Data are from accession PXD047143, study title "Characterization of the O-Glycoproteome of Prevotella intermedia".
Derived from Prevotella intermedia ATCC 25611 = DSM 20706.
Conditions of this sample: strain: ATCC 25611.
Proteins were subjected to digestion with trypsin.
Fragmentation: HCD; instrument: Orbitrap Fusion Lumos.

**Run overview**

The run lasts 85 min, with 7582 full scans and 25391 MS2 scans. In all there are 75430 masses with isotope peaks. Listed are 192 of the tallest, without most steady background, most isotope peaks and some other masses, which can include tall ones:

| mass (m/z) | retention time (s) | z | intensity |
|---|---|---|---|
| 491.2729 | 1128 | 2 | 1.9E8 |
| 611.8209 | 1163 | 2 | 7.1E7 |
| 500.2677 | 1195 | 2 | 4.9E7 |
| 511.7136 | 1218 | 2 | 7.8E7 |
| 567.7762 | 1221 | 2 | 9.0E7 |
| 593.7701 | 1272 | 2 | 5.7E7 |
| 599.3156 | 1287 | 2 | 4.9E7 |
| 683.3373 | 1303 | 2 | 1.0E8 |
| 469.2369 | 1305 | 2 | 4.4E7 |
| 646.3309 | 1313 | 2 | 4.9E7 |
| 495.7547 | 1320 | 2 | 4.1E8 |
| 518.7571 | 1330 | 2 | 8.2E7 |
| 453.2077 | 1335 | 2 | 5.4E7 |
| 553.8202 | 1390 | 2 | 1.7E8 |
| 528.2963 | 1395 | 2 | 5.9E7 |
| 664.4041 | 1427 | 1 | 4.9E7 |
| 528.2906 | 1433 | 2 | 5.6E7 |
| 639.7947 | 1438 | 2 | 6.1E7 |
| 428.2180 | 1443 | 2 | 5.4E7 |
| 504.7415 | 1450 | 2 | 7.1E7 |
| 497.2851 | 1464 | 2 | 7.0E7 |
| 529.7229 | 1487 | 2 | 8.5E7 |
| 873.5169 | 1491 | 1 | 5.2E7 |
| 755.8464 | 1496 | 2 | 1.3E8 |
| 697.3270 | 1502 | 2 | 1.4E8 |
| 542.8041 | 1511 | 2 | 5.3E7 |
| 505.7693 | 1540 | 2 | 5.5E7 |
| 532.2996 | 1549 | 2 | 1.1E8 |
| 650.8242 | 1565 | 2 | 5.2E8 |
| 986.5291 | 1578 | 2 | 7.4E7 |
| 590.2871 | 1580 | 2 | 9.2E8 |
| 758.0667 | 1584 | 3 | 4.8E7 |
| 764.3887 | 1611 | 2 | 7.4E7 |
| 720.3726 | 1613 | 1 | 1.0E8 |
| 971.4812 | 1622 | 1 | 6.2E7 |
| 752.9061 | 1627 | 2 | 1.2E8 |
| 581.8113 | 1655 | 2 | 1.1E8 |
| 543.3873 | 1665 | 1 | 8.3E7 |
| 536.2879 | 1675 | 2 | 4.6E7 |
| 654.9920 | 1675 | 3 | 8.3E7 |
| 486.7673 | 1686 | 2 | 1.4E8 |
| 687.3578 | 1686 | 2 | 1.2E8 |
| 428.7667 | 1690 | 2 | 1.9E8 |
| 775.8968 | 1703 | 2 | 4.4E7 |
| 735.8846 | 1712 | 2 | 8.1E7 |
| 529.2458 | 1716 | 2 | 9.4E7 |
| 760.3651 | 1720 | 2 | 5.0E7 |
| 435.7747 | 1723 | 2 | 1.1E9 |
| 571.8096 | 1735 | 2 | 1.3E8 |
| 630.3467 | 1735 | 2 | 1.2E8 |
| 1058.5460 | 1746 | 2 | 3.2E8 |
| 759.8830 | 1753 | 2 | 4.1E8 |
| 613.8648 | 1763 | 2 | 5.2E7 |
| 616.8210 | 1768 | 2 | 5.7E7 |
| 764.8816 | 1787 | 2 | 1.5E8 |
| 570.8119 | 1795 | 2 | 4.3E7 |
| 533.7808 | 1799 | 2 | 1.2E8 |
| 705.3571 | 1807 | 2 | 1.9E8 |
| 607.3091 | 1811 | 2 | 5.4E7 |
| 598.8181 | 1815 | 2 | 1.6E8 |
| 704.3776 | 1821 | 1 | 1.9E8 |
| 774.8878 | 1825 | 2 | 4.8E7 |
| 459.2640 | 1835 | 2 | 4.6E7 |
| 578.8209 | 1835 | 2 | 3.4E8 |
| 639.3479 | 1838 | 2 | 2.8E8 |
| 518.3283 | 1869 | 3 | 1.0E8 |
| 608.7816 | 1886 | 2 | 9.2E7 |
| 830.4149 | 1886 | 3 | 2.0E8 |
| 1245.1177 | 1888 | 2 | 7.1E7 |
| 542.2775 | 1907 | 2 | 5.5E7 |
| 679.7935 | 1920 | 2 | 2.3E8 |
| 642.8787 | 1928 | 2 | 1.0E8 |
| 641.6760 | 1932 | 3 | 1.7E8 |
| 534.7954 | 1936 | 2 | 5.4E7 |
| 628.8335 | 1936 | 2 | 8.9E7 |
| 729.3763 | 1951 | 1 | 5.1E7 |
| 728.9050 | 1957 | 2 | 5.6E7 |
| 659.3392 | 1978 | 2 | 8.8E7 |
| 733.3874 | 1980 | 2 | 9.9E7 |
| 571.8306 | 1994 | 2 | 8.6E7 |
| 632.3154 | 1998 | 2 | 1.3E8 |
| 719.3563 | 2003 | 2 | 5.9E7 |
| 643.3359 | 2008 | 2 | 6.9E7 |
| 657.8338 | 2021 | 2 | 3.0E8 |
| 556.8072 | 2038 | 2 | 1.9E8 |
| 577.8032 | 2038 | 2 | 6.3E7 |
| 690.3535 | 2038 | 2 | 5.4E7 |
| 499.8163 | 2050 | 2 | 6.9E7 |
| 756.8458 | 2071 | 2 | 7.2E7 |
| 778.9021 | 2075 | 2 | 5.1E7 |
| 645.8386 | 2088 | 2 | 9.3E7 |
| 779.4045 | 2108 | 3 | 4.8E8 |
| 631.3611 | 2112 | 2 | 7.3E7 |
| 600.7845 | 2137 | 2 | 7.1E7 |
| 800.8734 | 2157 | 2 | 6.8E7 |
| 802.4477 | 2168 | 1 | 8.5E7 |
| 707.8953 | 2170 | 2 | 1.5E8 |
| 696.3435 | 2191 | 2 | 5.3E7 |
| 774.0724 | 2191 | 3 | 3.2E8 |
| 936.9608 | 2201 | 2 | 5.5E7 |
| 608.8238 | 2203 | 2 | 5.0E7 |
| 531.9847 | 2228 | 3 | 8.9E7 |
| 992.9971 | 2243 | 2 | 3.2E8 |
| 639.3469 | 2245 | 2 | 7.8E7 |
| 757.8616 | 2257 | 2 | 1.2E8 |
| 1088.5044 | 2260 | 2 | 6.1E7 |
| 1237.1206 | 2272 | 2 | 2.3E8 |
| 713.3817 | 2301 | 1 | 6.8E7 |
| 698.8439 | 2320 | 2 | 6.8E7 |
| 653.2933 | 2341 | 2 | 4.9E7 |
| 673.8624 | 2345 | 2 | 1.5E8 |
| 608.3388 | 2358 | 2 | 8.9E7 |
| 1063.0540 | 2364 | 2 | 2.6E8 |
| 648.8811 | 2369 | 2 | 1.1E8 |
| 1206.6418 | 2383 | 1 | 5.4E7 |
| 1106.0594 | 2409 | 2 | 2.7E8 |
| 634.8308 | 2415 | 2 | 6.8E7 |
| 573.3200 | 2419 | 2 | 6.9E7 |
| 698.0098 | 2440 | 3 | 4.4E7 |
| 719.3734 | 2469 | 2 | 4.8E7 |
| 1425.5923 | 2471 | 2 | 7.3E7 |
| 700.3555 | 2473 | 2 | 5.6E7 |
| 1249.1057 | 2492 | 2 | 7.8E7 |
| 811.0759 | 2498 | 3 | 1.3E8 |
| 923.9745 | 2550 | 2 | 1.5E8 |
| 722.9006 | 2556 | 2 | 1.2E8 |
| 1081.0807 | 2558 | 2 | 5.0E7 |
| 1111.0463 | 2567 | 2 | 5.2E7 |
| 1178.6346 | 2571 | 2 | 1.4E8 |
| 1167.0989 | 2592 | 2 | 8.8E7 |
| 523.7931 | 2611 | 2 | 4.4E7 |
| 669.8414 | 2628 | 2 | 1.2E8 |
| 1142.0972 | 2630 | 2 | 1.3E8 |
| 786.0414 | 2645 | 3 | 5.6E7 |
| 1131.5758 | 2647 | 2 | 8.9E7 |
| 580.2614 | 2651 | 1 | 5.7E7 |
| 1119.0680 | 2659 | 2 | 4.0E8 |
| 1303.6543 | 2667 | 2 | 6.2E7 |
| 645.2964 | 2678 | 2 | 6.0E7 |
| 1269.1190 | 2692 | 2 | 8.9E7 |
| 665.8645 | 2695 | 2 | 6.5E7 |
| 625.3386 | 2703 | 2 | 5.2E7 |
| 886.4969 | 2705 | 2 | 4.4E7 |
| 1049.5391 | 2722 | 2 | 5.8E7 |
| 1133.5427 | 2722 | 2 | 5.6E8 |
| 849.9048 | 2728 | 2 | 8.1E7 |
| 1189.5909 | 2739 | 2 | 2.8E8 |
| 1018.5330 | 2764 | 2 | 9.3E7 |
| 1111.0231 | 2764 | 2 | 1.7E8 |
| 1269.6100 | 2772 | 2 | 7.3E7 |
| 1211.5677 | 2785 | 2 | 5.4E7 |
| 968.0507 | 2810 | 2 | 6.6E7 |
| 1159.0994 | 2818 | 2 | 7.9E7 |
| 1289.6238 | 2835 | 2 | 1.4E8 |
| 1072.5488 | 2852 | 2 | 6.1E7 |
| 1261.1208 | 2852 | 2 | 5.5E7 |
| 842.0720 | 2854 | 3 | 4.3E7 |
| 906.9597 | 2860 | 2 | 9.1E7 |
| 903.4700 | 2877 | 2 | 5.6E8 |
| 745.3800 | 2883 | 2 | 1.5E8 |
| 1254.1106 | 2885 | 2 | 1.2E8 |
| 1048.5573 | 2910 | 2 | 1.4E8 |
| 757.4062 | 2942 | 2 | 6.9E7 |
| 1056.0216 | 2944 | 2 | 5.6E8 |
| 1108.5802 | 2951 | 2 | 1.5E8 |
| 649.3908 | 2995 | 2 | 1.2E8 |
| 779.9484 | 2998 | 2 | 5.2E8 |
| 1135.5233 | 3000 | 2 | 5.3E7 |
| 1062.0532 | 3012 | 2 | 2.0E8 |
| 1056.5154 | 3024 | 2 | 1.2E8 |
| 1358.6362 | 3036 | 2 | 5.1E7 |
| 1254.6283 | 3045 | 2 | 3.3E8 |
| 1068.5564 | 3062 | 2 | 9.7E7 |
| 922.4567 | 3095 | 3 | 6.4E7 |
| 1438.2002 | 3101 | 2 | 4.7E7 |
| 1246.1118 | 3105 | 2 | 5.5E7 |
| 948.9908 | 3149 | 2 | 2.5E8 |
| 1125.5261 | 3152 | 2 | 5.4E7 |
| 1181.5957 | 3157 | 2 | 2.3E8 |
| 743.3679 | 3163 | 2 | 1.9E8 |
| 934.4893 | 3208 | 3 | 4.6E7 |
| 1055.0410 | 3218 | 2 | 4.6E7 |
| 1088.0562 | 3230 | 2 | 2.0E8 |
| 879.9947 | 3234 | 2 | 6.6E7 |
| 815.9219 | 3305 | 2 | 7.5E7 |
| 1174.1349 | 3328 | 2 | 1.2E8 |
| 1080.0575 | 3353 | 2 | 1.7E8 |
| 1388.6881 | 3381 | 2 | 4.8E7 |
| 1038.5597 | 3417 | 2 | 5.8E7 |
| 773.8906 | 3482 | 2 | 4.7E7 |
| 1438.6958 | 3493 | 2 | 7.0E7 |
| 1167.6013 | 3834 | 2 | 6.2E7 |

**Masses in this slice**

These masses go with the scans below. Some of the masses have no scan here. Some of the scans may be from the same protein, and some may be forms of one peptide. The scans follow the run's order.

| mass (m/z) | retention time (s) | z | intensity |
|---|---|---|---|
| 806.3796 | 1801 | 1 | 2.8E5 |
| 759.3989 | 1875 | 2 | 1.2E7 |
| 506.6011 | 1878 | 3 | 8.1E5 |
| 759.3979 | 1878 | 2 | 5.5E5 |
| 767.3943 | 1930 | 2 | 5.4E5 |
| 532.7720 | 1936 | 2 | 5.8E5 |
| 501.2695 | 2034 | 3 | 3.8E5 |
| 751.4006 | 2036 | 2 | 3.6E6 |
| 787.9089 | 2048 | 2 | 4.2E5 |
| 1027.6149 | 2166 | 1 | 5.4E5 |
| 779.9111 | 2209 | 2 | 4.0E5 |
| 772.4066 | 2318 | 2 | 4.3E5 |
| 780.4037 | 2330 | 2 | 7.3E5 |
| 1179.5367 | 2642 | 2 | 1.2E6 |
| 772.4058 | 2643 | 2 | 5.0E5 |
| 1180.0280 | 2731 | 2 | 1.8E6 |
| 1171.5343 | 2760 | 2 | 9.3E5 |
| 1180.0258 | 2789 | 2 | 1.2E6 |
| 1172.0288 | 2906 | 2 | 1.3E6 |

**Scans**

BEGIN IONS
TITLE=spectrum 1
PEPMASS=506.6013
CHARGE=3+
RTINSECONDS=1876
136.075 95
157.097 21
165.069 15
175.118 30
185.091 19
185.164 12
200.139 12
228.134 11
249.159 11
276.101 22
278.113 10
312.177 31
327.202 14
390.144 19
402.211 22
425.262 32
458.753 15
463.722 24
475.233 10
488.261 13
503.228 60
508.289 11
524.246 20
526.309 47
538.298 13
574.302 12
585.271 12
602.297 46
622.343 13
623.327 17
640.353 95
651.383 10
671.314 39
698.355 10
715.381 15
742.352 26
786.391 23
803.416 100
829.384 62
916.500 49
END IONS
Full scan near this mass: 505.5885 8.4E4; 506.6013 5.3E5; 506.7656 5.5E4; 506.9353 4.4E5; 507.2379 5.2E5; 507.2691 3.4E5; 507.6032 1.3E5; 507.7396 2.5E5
Sequence: M[Oxidation]QNLVIYNTLHR
Match confidence: 99%
From: Cysteine--tRNA ligase (cysS, A0AAD1BGZ8)
Explained peaks: 136.075 is Y immonium, 175.118 is y1, 200.139 is internal NL-CO, 228.134 is internal NL, 276.101 is b2, 278.113 is internal YN, 312.177 is y2, 327.202 is internal NLV, 390.144 is b3, 402.211 is y6++, 425.262 is y3, 458.753 is y7++, 475.233 is a4, 503.228 is b4, 508.289 is y8++, 526.309 is y4, 538.298 is b5-CH4SO, 574.302 is a5, 585.271 is b5-NH3, 602.297 is b5, 622.343 is y5-H2O, 623.327 is y5-NH3, 640.353 is y5, 651.383 is b6-CH4SO, 698.355 is b6-NH3, 715.381 is b6, 786.391 is y6-NH3, 803.416 is y6, 916.500 is y7

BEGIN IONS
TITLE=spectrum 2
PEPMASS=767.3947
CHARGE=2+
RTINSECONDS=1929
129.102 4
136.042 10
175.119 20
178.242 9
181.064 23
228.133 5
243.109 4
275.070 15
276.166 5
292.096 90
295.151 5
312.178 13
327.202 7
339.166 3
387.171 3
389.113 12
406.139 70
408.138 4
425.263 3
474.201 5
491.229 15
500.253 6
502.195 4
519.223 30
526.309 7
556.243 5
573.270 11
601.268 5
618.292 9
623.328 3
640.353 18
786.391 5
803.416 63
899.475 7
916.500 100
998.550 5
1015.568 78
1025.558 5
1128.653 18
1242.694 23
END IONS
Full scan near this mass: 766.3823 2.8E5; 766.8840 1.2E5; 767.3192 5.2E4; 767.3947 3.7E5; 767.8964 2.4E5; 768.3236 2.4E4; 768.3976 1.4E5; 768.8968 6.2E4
Relative to scan 1, this peptide measures about 15.99 Da heavier. Recurring here: scan 1's y1, y2, y3, y4, y5, y6 and y7. Shifted by that mass: that scan's b2 to 292.096, b3 to 406.139, b4 to 519.223, b5 to 618.292.
Sequence: M[Dioxidation]QNLVIYNTLHR
Match confidence: 85%
From: Cysteine--tRNA ligase (cysS, A0AAD1BGZ8)
Explained peaks: 136.042 is a1, 175.119 is y1, 228.133 is internal NL, 243.109 is internal QN, 275.070 is b2-NH3, 292.096 is b2, 295.151 is y2-NH3, 312.178 is y2, 327.202 is internal NLV, 389.113 is b3-NH3, 406.139 is b3, 425.263 is y3, 491.229 is a4, 502.195 is b4-NH3, 519.223 is b4, 526.309 is y4, 601.268 is b5-NH3, 618.292 is b5, 623.328 is y5-NH3, 640.353 is y5, 786.391 is y6-NH3, 803.416 is y6, 899.475 is y7-NH3, 916.500 is y7, 998.550 is y8-NH3, 1015.568 is y8, 1128.653 is y9, 1242.694 is y10

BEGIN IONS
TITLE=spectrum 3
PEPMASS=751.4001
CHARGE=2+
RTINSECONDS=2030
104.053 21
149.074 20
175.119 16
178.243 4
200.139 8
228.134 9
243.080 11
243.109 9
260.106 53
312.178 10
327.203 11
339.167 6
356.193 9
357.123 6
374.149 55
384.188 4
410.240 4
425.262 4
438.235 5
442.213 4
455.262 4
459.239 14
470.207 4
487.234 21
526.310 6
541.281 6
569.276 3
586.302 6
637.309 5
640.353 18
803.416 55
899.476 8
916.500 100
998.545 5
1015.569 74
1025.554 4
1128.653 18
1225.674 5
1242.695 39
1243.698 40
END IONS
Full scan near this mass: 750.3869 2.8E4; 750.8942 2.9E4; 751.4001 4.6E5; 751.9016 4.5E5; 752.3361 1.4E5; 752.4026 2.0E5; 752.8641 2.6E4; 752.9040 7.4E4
Relative to scan 1, the neutral mass is about 16.00 Da lighter. Recurring here: scan 1's y1, y2, y3, y4, y5, y6 and y7. Shifted by that mass: that scan's b2 to 260.106, b3 to 374.149, b4 to 487.234, b5 to 586.302.
Sequence: MQNLVIYNTLHR
Match confidence: 99%
From: Cysteine--tRNA ligase (cysS, A0AAD1BGZ8)
Explained peaks: 104.053 is M immonium, 175.119 is y1, 200.139 is internal NL-CO, 228.134 is internal NL, 243.080 is b2-NH3, 243.109 is internal QN, 260.106 is b2, 312.178 is y2, 327.203 is internal NLV, 356.193 is internal QNL, 357.123 is b3-NH3, 374.149 is b3, 425.262 is y3, 455.262 is internal QNLV, 459.239 is a4, 470.207 is b4-NH3, 487.234 is b4, 526.310 is y4, 569.276 is b5-NH3, 586.302 is b5, 640.353 is y5, 803.416 is y6, 899.476 is y7-NH3, 916.500 is y7, 998.545 is y8-NH3, 1015.569 is y8, 1128.653 is y9, 1225.674 is y10-NH3, 1242.695 is y10, 1243.698 is y10 M+1

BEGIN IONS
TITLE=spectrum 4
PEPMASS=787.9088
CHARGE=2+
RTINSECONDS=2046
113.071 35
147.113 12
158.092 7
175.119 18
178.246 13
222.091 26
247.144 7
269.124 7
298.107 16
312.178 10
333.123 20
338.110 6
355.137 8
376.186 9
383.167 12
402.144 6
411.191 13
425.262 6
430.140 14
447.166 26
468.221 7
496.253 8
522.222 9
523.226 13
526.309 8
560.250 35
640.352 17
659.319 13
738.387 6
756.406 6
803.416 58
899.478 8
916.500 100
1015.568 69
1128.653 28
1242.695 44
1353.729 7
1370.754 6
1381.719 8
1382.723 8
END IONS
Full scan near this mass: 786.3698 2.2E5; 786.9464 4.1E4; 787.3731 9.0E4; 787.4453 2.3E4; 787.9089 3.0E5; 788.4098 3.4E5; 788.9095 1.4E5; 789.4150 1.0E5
Against scan 1, the neutral mass is about 57.02 Da heavier. Shared peaks include scan 1's y1, y2, y3, y4, y5, y6 and y7. Moved by the same mass: that scan's b2 to 333.123, b3 to 447.166, b4 to 560.250, b5 to 659.319.
Sequence: [Carbamidomethyl]-M[Oxidation]QNLVIYNTLHR
Match confidence: 90%
From: Cysteine--tRNA ligase (cysS, A0AAD1BGZ8)
Explained peaks: 158.092 is y1-NH3, 175.119 is y1, 269.124 is b2-CH4SO, 312.178 is y2, 333.123 is b2, 383.167 is b3-CH4SO, 425.262 is y3, 430.140 is b3-NH3, 447.166 is b3, 496.253 is b4-CH4SO, 526.309 is y4, 560.250 is b4, 640.352 is y5, 659.319 is b5, 803.416 is y6, 899.478 is y7-NH3, 916.500 is y7, 1015.568 is y8, 1128.653 is y9, 1242.695 is y10, 1353.729 is y11-NH3, 1370.754 is y11

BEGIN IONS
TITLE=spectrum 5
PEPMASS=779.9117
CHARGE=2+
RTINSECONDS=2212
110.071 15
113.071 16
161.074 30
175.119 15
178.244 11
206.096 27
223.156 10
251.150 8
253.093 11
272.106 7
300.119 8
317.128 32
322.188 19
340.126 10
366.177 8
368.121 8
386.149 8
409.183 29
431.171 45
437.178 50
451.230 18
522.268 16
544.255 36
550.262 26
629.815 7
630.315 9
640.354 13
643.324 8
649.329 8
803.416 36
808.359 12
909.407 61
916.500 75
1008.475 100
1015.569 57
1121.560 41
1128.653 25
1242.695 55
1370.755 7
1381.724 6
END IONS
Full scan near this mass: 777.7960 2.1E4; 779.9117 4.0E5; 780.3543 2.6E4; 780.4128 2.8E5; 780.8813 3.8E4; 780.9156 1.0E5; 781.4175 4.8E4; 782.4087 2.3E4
Against scan 3, the neutral mass is about 57.02 Da heavier. Recurring here: scan 3's y1, y5, y6, y7, y8, y9 and y10. Moved by the same mass: that scan's b2 to 317.128, b3 to 431.171, b4 to 544.255, b5 to 643.324.
Sequence: [Carbamidomethyl]-MQNLVIYNTLHR
Match confidence: 65%
Other candidates: M[Carbamidomethyl]QNLVIYNTLHR (25%)
The doubt is over which residue is modified.
From: Cysteine--tRNA ligase (cysS, A0AAD1BGZ8)
Explained peaks under the best match: 110.071 is H immonium, 161.074 is a1, 175.119 is y1, 223.156 is internal LH-CO, 251.150 is internal LH, 317.128 is b2, 431.171 is b3, 544.255 is b4, 640.354 is y5, 643.324 is b5, 803.416 is y6, 916.500 is y7, 1015.569 is y8, 1128.653 is y9, 1242.695 is y10, 1370.755 is y11

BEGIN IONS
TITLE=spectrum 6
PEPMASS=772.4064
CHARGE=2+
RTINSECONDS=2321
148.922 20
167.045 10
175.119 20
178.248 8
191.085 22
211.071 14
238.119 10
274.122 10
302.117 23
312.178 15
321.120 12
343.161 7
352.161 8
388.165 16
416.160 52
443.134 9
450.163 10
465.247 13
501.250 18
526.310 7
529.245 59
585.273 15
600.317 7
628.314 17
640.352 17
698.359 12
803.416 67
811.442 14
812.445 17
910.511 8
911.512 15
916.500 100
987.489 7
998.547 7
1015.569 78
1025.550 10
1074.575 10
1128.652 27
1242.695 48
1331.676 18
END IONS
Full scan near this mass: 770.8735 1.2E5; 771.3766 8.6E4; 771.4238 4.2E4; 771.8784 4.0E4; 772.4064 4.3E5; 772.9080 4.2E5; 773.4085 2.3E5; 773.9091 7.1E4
Against scan 3, the neutral mass is about 42.01 Da heavier. Shared peaks include that scan's y2, y4, y5, y6, y7, y8, y9 and y10. Moved by the same mass: scan 3's b2 to 302.117, b3 to 416.160, b4 to 529.245, b5 to 628.314.
Sequence: [Acetyl]-MQNLVIYNTLHR
Match confidence: 99%
From: Cysteine--tRNA ligase (cysS, A0AAD1BGZ8)
Explained peaks: 175.119 is y1, 274.122 is a2, 302.117 is b2, 312.178 is y2, 388.165 is a3, 416.160 is b3, 501.250 is a4, 526.310 is y4, 529.245 is b4, 600.317 is a5, 628.314 is b5, 640.352 is y5, 803.416 is y6, 916.500 is y7, 998.547 is y8-NH3, 1015.569 is y8, 1128.652 is y9, 1242.695 is y10

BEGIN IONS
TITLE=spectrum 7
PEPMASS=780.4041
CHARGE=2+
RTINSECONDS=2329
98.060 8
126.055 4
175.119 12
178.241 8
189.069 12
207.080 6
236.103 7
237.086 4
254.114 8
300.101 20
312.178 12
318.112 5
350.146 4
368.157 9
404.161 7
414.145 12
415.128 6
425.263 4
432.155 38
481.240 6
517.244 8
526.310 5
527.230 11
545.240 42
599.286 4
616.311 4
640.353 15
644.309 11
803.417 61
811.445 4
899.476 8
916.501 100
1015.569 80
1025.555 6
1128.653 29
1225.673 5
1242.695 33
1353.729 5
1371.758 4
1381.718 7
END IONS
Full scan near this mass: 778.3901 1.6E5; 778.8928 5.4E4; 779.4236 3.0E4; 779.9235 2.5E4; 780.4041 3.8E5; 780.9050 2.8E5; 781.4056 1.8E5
Relative to scan 4, this peptide measures about 15.01 Da lighter. Recurring here: that scan's y3, y4, y5, y6, y7, y8, y9 and y10. Shifted by that mass: that scan's b2 to 318.112, b3 to 432.155, b4 to 545.240, b5 to 644.309.
Sequence: [Acetyl]-M[Oxidation]QNLVIYNTLHR
Match confidence: 99%
From: Cysteine--tRNA ligase (cysS, A0AAD1BGZ8)
Explained peaks: 175.119 is y1, 254.114 is b2-CH4SO, 300.101 is b2-H2O, 312.178 is y2, 318.112 is b2, 368.157 is b3-CH4SO, 404.161 is a3, 414.145 is b3-H2O, 415.128 is b3-NH3, 425.263 is y3, 432.155 is b3, 481.240 is b4-CH4SO, 517.244 is a4, 526.310 is y4, 527.230 is b4-H2O, 545.240 is b4, 616.311 is a5, 640.353 is y5, 644.309 is b5, 803.417 is y6, 899.476 is y7-NH3, 916.501 is y7, 1015.569 is y8, 1128.653 is y9, 1225.673 is y10-NH3, 1242.695 is y10, 1353.729 is y11-NH3

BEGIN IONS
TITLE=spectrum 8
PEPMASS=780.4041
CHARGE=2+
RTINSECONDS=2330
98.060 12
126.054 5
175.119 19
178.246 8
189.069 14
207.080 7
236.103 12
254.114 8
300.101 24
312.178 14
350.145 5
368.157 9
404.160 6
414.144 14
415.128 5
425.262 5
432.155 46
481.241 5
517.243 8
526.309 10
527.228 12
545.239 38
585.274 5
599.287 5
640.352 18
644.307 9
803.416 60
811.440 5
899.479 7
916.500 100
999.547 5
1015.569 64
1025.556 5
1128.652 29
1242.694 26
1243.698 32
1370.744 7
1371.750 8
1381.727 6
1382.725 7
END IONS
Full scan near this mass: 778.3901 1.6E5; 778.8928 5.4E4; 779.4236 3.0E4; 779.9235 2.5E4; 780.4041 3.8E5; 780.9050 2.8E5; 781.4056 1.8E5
The same precursor as scan 7 and at about the same time. The peaks in common include scan 7's y3, y4, y5, y6, y7, y8, y9 and y10.
Sequence: [Acetyl]-M[Oxidation]QNLVIYNTLHR
Match confidence: 99%
From: Cysteine--tRNA ligase (cysS, A0AAD1BGZ8)
Explained peaks: 175.119 is y1, 254.114 is b2-CH4SO, 300.101 is b2-H2O, 312.178 is y2, 368.157 is b3-CH4SO, 404.160 is a3, 414.144 is b3-H2O, 415.128 is b3-NH3, 425.262 is y3, 432.155 is b3, 481.241 is b4-CH4SO, 517.243 is a4, 526.309 is y4, 527.228 is b4-H2O, 545.239 is b4, 640.352 is y5, 644.307 is b5, 803.416 is y6, 899.479 is y7-NH3, 916.500 is y7, 1015.569 is y8, 1128.652 is y9, 1242.694 is y10, 1243.698 is y10 M+1, 1370.744 is y11, 1371.750 is y11 M+1

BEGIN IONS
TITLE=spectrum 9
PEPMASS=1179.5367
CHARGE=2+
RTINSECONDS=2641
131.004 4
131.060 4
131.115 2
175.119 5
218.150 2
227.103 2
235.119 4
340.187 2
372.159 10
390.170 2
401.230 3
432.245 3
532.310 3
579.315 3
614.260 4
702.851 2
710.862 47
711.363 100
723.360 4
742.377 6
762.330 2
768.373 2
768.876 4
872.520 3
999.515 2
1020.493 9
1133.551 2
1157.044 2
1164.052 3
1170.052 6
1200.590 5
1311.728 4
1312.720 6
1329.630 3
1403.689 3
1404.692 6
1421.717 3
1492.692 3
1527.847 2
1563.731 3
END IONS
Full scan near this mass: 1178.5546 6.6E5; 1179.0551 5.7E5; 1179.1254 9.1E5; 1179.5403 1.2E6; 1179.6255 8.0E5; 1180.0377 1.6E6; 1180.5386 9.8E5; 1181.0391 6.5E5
Sequence: EIM[Oxidation]ANGYAYESNGSIYFDVAK
Match confidence: 99%
From: a variant or close relative of Cysteine--tRNA ligase (cysS, A0AAD1BGZ8)
Explained peaks: 218.150 is y2, 372.159 is b3-H2O, 390.170 is b3, 432.245 is y4, 579.315 is y5, 614.260 is b6-H2O, 742.377 is y6, 999.515 is y9, 1200.590 is y11, 1329.630 is y12, 1492.692 is y13, 1563.731 is y14

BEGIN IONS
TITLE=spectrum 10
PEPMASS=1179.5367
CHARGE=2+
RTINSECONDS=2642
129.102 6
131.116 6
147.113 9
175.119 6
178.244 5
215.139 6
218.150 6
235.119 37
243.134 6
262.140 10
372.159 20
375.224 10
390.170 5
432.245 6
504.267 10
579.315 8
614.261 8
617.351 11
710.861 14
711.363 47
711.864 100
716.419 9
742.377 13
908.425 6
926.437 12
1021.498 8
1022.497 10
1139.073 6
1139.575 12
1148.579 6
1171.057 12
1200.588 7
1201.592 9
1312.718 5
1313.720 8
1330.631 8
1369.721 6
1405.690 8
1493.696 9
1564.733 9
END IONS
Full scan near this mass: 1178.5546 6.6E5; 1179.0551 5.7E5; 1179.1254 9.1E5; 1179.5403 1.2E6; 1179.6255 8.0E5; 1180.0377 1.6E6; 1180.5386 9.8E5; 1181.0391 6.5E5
The same precursor as scan 9 and at about the same time. Shared peaks include that scan's b3, y2, y4, y5, y6 and y11.
Sequence: EIM[Oxidation]ANGYAYESNGSIYFDVAK
Match confidence: 90%
From: a variant or close relative of Cysteine--tRNA ligase (cysS, A0AAD1BGZ8)
Explained peaks: 129.102 is y1-H2O, 147.113 is y1, 215.139 is a2, 218.150 is y2, 243.134 is b2, 372.159 is b3-H2O, 390.170 is b3, 432.245 is y4, 579.315 is y5, 614.261 is b6-H2O, 742.377 is y6, 1200.588 is y11, 1201.592 is y11 M+1
Another precursor seems to contribute: HPSEFTQVGADM[Oxidation]DVIVLEIDK [z=2] - 235.119 is b2, 262.140 is y2, 375.224 is y3, 504.267 is y4, 617.351 is y5, 716.419 is y6, 926.437 is b8

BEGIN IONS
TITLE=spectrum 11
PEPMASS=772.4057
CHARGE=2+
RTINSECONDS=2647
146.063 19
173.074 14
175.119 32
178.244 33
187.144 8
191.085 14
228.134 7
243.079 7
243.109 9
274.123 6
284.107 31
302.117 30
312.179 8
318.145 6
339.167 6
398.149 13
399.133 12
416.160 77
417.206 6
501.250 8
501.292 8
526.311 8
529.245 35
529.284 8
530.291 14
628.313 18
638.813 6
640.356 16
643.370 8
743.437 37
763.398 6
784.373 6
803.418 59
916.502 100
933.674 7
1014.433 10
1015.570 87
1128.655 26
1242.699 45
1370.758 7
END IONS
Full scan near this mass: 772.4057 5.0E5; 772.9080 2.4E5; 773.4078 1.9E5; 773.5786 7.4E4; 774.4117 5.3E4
The same precursor as scan 6, but 5 min later. The peaks in common include scan 6's y2, y4, y5, y6, y7, y8, y9 and y10.
Sequence: [Acetyl]-MQNLVIYNTLHR
Match confidence: 99%
From: Cysteine--tRNA ligase (cysS, A0AAD1BGZ8)
Explained peaks: 146.063 is a1, 175.119 is y1, 228.134 is internal NL, 243.109 is internal QN, 274.123 is a2, 284.107 is b2-H2O, 302.117 is b2, 312.179 is y2, 398.149 is b3-H2O, 399.133 is b3-NH3, 416.160 is b3, 501.250 is a4, 526.311 is y4, 529.245 is b4, 628.313 is b5, 640.356 is y5, 763.398 is p-H2O++, 803.418 is y6, 916.502 is y7, 1015.570 is y8, 1128.655 is y9, 1242.699 is y10, 1370.758 is y11

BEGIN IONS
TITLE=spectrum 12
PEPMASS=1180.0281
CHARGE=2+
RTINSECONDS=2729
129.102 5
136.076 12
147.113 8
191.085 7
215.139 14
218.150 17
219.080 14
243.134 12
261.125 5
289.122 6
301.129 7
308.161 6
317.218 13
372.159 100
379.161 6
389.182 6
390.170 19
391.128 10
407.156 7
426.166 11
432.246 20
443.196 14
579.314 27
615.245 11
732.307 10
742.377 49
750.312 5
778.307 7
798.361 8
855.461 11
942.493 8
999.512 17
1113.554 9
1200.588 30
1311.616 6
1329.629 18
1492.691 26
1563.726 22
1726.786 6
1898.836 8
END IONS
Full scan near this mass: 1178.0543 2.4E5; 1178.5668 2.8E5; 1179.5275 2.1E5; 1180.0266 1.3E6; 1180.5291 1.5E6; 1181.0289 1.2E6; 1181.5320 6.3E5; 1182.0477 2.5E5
Compared with scan 9, this peptide measures about 0.98 Da heavier. Shared peaks include scan 9's y4, y5, y6, y9, y11, y12, y13 and y14.
Sequence: EIM[Oxidation]AN[Deamidated]GYAYESNGSIYFDVAK
Match confidence: 95%
From: a variant or close relative of Cysteine--tRNA ligase (cysS, A0AAD1BGZ8)
Explained peaks: 129.102 is y1-H2O, 136.076 is Y immonium, 147.113 is y1, 191.085 is internal M[Oxidation]A-CO, 215.139 is a2, 218.150 is y2, 219.080 is internal M[Oxidation]A, 243.134 is b2, 261.125 is internal IM[Oxidation], 317.218 is y3, 372.159 is b3-H2O, 390.170 is b3, 391.128 is internal M[Oxidation]AN[Deamidated]G, 407.156 is internal AN[Deamidated]GY, 426.166 is internal YFD, 432.246 is y4, 443.196 is b4-H2O, 579.314 is y5, 615.245 is b6-H2O, 742.377 is y6, 778.307 is b7-H2O, 855.461 is y7, 942.493 is y8, 999.512 is y9, 1113.554 is y10, 1200.588 is y11, 1311.616 is y12-H2O, 1329.629 is y12, 1492.691 is y13, 1563.726 is y14, 1726.786 is y15, 1898.836 is y17

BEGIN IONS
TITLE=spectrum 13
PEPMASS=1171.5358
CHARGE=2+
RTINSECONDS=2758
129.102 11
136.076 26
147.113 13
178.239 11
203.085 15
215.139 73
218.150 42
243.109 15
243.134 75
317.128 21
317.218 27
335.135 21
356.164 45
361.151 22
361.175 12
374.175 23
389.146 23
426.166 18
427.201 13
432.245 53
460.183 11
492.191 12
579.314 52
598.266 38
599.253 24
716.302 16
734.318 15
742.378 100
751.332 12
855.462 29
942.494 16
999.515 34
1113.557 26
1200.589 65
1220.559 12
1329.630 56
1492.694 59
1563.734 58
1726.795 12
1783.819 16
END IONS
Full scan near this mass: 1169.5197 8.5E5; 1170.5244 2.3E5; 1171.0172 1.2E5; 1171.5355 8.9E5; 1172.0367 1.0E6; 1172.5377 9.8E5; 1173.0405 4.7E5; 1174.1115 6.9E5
Compared with scan 9, the neutral mass is about 16.00 Da lighter. Recurring here: scan 9's y4, y5, y6, y9, y11, y12, y13 and y14. Shifted by that mass: scan 9's b3 to 374.175.
Sequence: EIMANGYAYESNGSIYFDVAK
Match confidence: 99%
From: a variant or close relative of Cysteine--tRNA ligase (cysS, A0AAD1BGZ8)
Explained peaks: 129.102 is y1-H2O, 136.076 is Y immonium, 147.113 is y1, 203.085 is internal MA, 215.139 is a2, 218.150 is y2, 243.109 is internal ANG, 243.134 is b2, 317.128 is internal MAN, 317.218 is y3, 335.135 is internal NGY, 356.164 is b3-H2O, 374.175 is b3, 426.166 is internal YFD, 427.201 is b4-H2O, 432.245 is y4, 579.314 is y5, 598.266 is b6-H2O, 599.253 is b6-NH3, 742.378 is y6, 855.462 is y7, 942.494 is y8, 999.515 is y9, 1113.557 is y10, 1200.589 is y11, 1329.630 is y12, 1492.694 is y13, 1563.734 is y14, 1726.795 is y15, 1783.819 is y16

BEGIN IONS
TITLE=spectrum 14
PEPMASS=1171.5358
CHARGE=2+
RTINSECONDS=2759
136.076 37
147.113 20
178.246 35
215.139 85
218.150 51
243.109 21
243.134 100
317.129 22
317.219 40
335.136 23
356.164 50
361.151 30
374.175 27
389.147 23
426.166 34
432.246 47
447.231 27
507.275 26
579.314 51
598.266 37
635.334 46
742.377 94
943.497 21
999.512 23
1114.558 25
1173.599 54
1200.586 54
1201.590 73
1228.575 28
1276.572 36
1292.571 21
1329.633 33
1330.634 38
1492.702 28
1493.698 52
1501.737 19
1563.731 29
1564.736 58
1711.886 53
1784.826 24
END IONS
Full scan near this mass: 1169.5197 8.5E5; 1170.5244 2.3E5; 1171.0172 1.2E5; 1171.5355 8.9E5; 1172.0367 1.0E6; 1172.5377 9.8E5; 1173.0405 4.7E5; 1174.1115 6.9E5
Same precursor as scan 13 and at about the same time. Shared peaks include that scan's y4, y5, y6, y9, y11, y12, y13 and y14.
Sequence: EIMANGYAYESNGSIYFDVAK
Match confidence: 99%
From: a variant or close relative of Cysteine--tRNA ligase (cysS, A0AAD1BGZ8)
Explained peaks: 136.076 is Y immonium, 147.113 is y1, 215.139 is a2, 218.150 is y2, 243.109 is internal ANG, 243.134 is b2, 317.129 is internal MAN, 317.219 is y3, 335.136 is internal NGY, 356.164 is b3-H2O, 374.175 is b3, 426.166 is internal YFD, 432.246 is y4, 579.314 is y5, 598.266 is b6-H2O, 742.377 is y6, 999.512 is y9, 1200.586 is y11, 1201.590 is y11 M+1, 1329.633 is y12, 1330.634 is y12 M+1, 1492.702 is y13, 1563.731 is y14

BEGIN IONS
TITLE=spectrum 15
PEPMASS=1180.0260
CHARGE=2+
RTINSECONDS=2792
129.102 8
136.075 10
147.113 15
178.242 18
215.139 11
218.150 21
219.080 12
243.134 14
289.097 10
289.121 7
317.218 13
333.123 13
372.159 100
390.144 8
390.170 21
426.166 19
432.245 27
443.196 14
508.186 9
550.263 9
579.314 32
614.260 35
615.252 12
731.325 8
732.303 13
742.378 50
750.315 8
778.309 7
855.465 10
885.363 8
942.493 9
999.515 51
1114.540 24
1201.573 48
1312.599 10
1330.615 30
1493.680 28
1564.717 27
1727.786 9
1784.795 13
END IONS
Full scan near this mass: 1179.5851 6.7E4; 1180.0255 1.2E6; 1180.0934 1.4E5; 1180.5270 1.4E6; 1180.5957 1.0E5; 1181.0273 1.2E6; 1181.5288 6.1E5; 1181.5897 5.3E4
The same precursor as scan 12. A modification may sit on another residue here, which would move the fragments between the two sites. Recurring here: scan 12's y2, y3, y4, y5, y6, y7, y8 and y9.
Sequence: EIM[Oxidation]ANGYAYESN[Deamidated]GSIYFDVAK
Match confidence: 99%
From: a variant or close relative of Cysteine--tRNA ligase (cysS, A0AAD1BGZ8)
Explained peaks: 129.102 is y1-H2O, 136.075 is Y immonium, 147.113 is y1, 215.139 is a2, 218.150 is y2, 219.080 is internal M[Oxidation]A, 243.134 is b2, 317.218 is y3, 333.123 is internal M[Oxidation]AN, 372.159 is b3-H2O, 390.144 is internal M[Oxidation]ANG, 390.170 is b3, 426.166 is internal YFD, 432.245 is y4, 443.196 is b4-H2O, 579.314 is y5, 614.260 is b6-H2O, 742.378 is y6, 778.309 is b7-NH3, 855.465 is y7, 942.493 is y8, 999.515 is y9, 1114.540 is y10, 1201.573 is y11, 1312.599 is y12-H2O, 1330.615 is y12, 1493.680 is y13, 1564.717 is y14, 1727.786 is y15, 1784.795 is y16

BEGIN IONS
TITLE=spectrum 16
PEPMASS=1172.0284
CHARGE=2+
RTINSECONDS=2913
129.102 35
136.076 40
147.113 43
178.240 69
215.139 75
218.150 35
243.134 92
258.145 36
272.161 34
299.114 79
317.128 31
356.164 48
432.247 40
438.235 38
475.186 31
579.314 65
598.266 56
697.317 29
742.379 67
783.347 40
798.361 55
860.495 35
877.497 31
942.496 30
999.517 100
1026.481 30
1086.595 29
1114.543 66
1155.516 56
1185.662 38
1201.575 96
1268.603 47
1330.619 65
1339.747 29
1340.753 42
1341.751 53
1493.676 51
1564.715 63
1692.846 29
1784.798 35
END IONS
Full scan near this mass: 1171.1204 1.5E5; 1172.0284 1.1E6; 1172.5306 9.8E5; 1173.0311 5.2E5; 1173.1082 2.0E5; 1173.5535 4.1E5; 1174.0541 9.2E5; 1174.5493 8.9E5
Compared with scan 13, this peptide measures about 0.99 Da heavier. Recurring here: scan 13's b2, y1, y2, y4, y5, y6, y8 and y9. Shifted by that mass: that scan's y10 to 1114.543, y11 to 1201.575, y12 to 1330.619, y13 to 1493.676, y14 to 1564.715.
Sequence: EIMANGYAYESN[Deamidated]GSIYFDVAK
Match confidence: 99%
From: a variant or close relative of Cysteine--tRNA ligase (cysS, A0AAD1BGZ8)
Explained peaks: 129.102 is y1-H2O, 136.076 is Y immonium, 147.113 is y1, 215.139 is a2, 218.150 is y2, 243.134 is b2, 258.145 is internal GSI, 317.128 is internal MAN, 356.164 is b3-H2O, 432.247 is y4, 579.314 is y5, 598.266 is b6-H2O, 742.379 is y6, 942.496 is y8, 999.517 is y9, 1114.543 is y10, 1201.575 is y11, 1330.619 is y12, 1493.676 is y13, 1564.715 is y14, 1784.798 is y16

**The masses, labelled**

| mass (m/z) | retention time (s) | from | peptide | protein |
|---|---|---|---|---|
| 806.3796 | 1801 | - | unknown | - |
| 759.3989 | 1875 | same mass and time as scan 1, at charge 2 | M[Oxidation]QNLVIYNTLHR | cysS |
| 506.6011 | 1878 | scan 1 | M[Oxidation]QNLVIYNTLHR | cysS |
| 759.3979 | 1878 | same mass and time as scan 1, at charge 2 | M[Oxidation]QNLVIYNTLHR | cysS |
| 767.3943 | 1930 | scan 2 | M[Dioxidation]QNLVIYNTLHR | cysS |
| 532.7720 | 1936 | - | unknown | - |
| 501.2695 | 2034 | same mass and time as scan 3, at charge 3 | MQNLVIYNTLHR | cysS |
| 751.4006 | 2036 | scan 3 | MQNLVIYNTLHR | cysS |
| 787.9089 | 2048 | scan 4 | [Carbamidomethyl]-M[Oxidation]QNLVIYNTLHR | cysS |
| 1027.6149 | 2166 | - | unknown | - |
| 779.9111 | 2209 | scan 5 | [Carbamidomethyl]-MQNLVIYNTLHR (site uncertain) | cysS |
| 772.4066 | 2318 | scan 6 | [Acetyl]-MQNLVIYNTLHR | cysS |
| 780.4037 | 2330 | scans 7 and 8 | [Acetyl]-M[Oxidation]QNLVIYNTLHR | cysS |
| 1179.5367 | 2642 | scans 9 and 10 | EIM[Oxidation]ANGYAYESNGSIYFDVAK | a variant or close relative of cysS |
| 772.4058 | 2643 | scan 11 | [Acetyl]-MQNLVIYNTLHR | cysS |
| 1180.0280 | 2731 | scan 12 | EIM[Oxidation]AN[Deamidated]GYAYESNGSIYFDVAK | a variant or close relative of cysS |
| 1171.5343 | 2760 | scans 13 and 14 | EIMANGYAYESNGSIYFDVAK | a variant or close relative of cysS |
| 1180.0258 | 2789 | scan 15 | EIM[Oxidation]ANGYAYESN[Deamidated]GSIYFDVAK | a variant or close relative of cysS |
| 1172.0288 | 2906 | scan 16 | EIMANGYAYESN[Deamidated]GSIYFDVAK | a variant or close relative of cysS |

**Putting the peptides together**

- Scans 1, 2, 3, 4, 5, 6, 7, 8, 9, 10, 11, 12, 13, 14, 15 and 16: 2 peptides of Cysteine--tRNA ligase (cysS, A0AAD1BGZ8) or of its close relatives.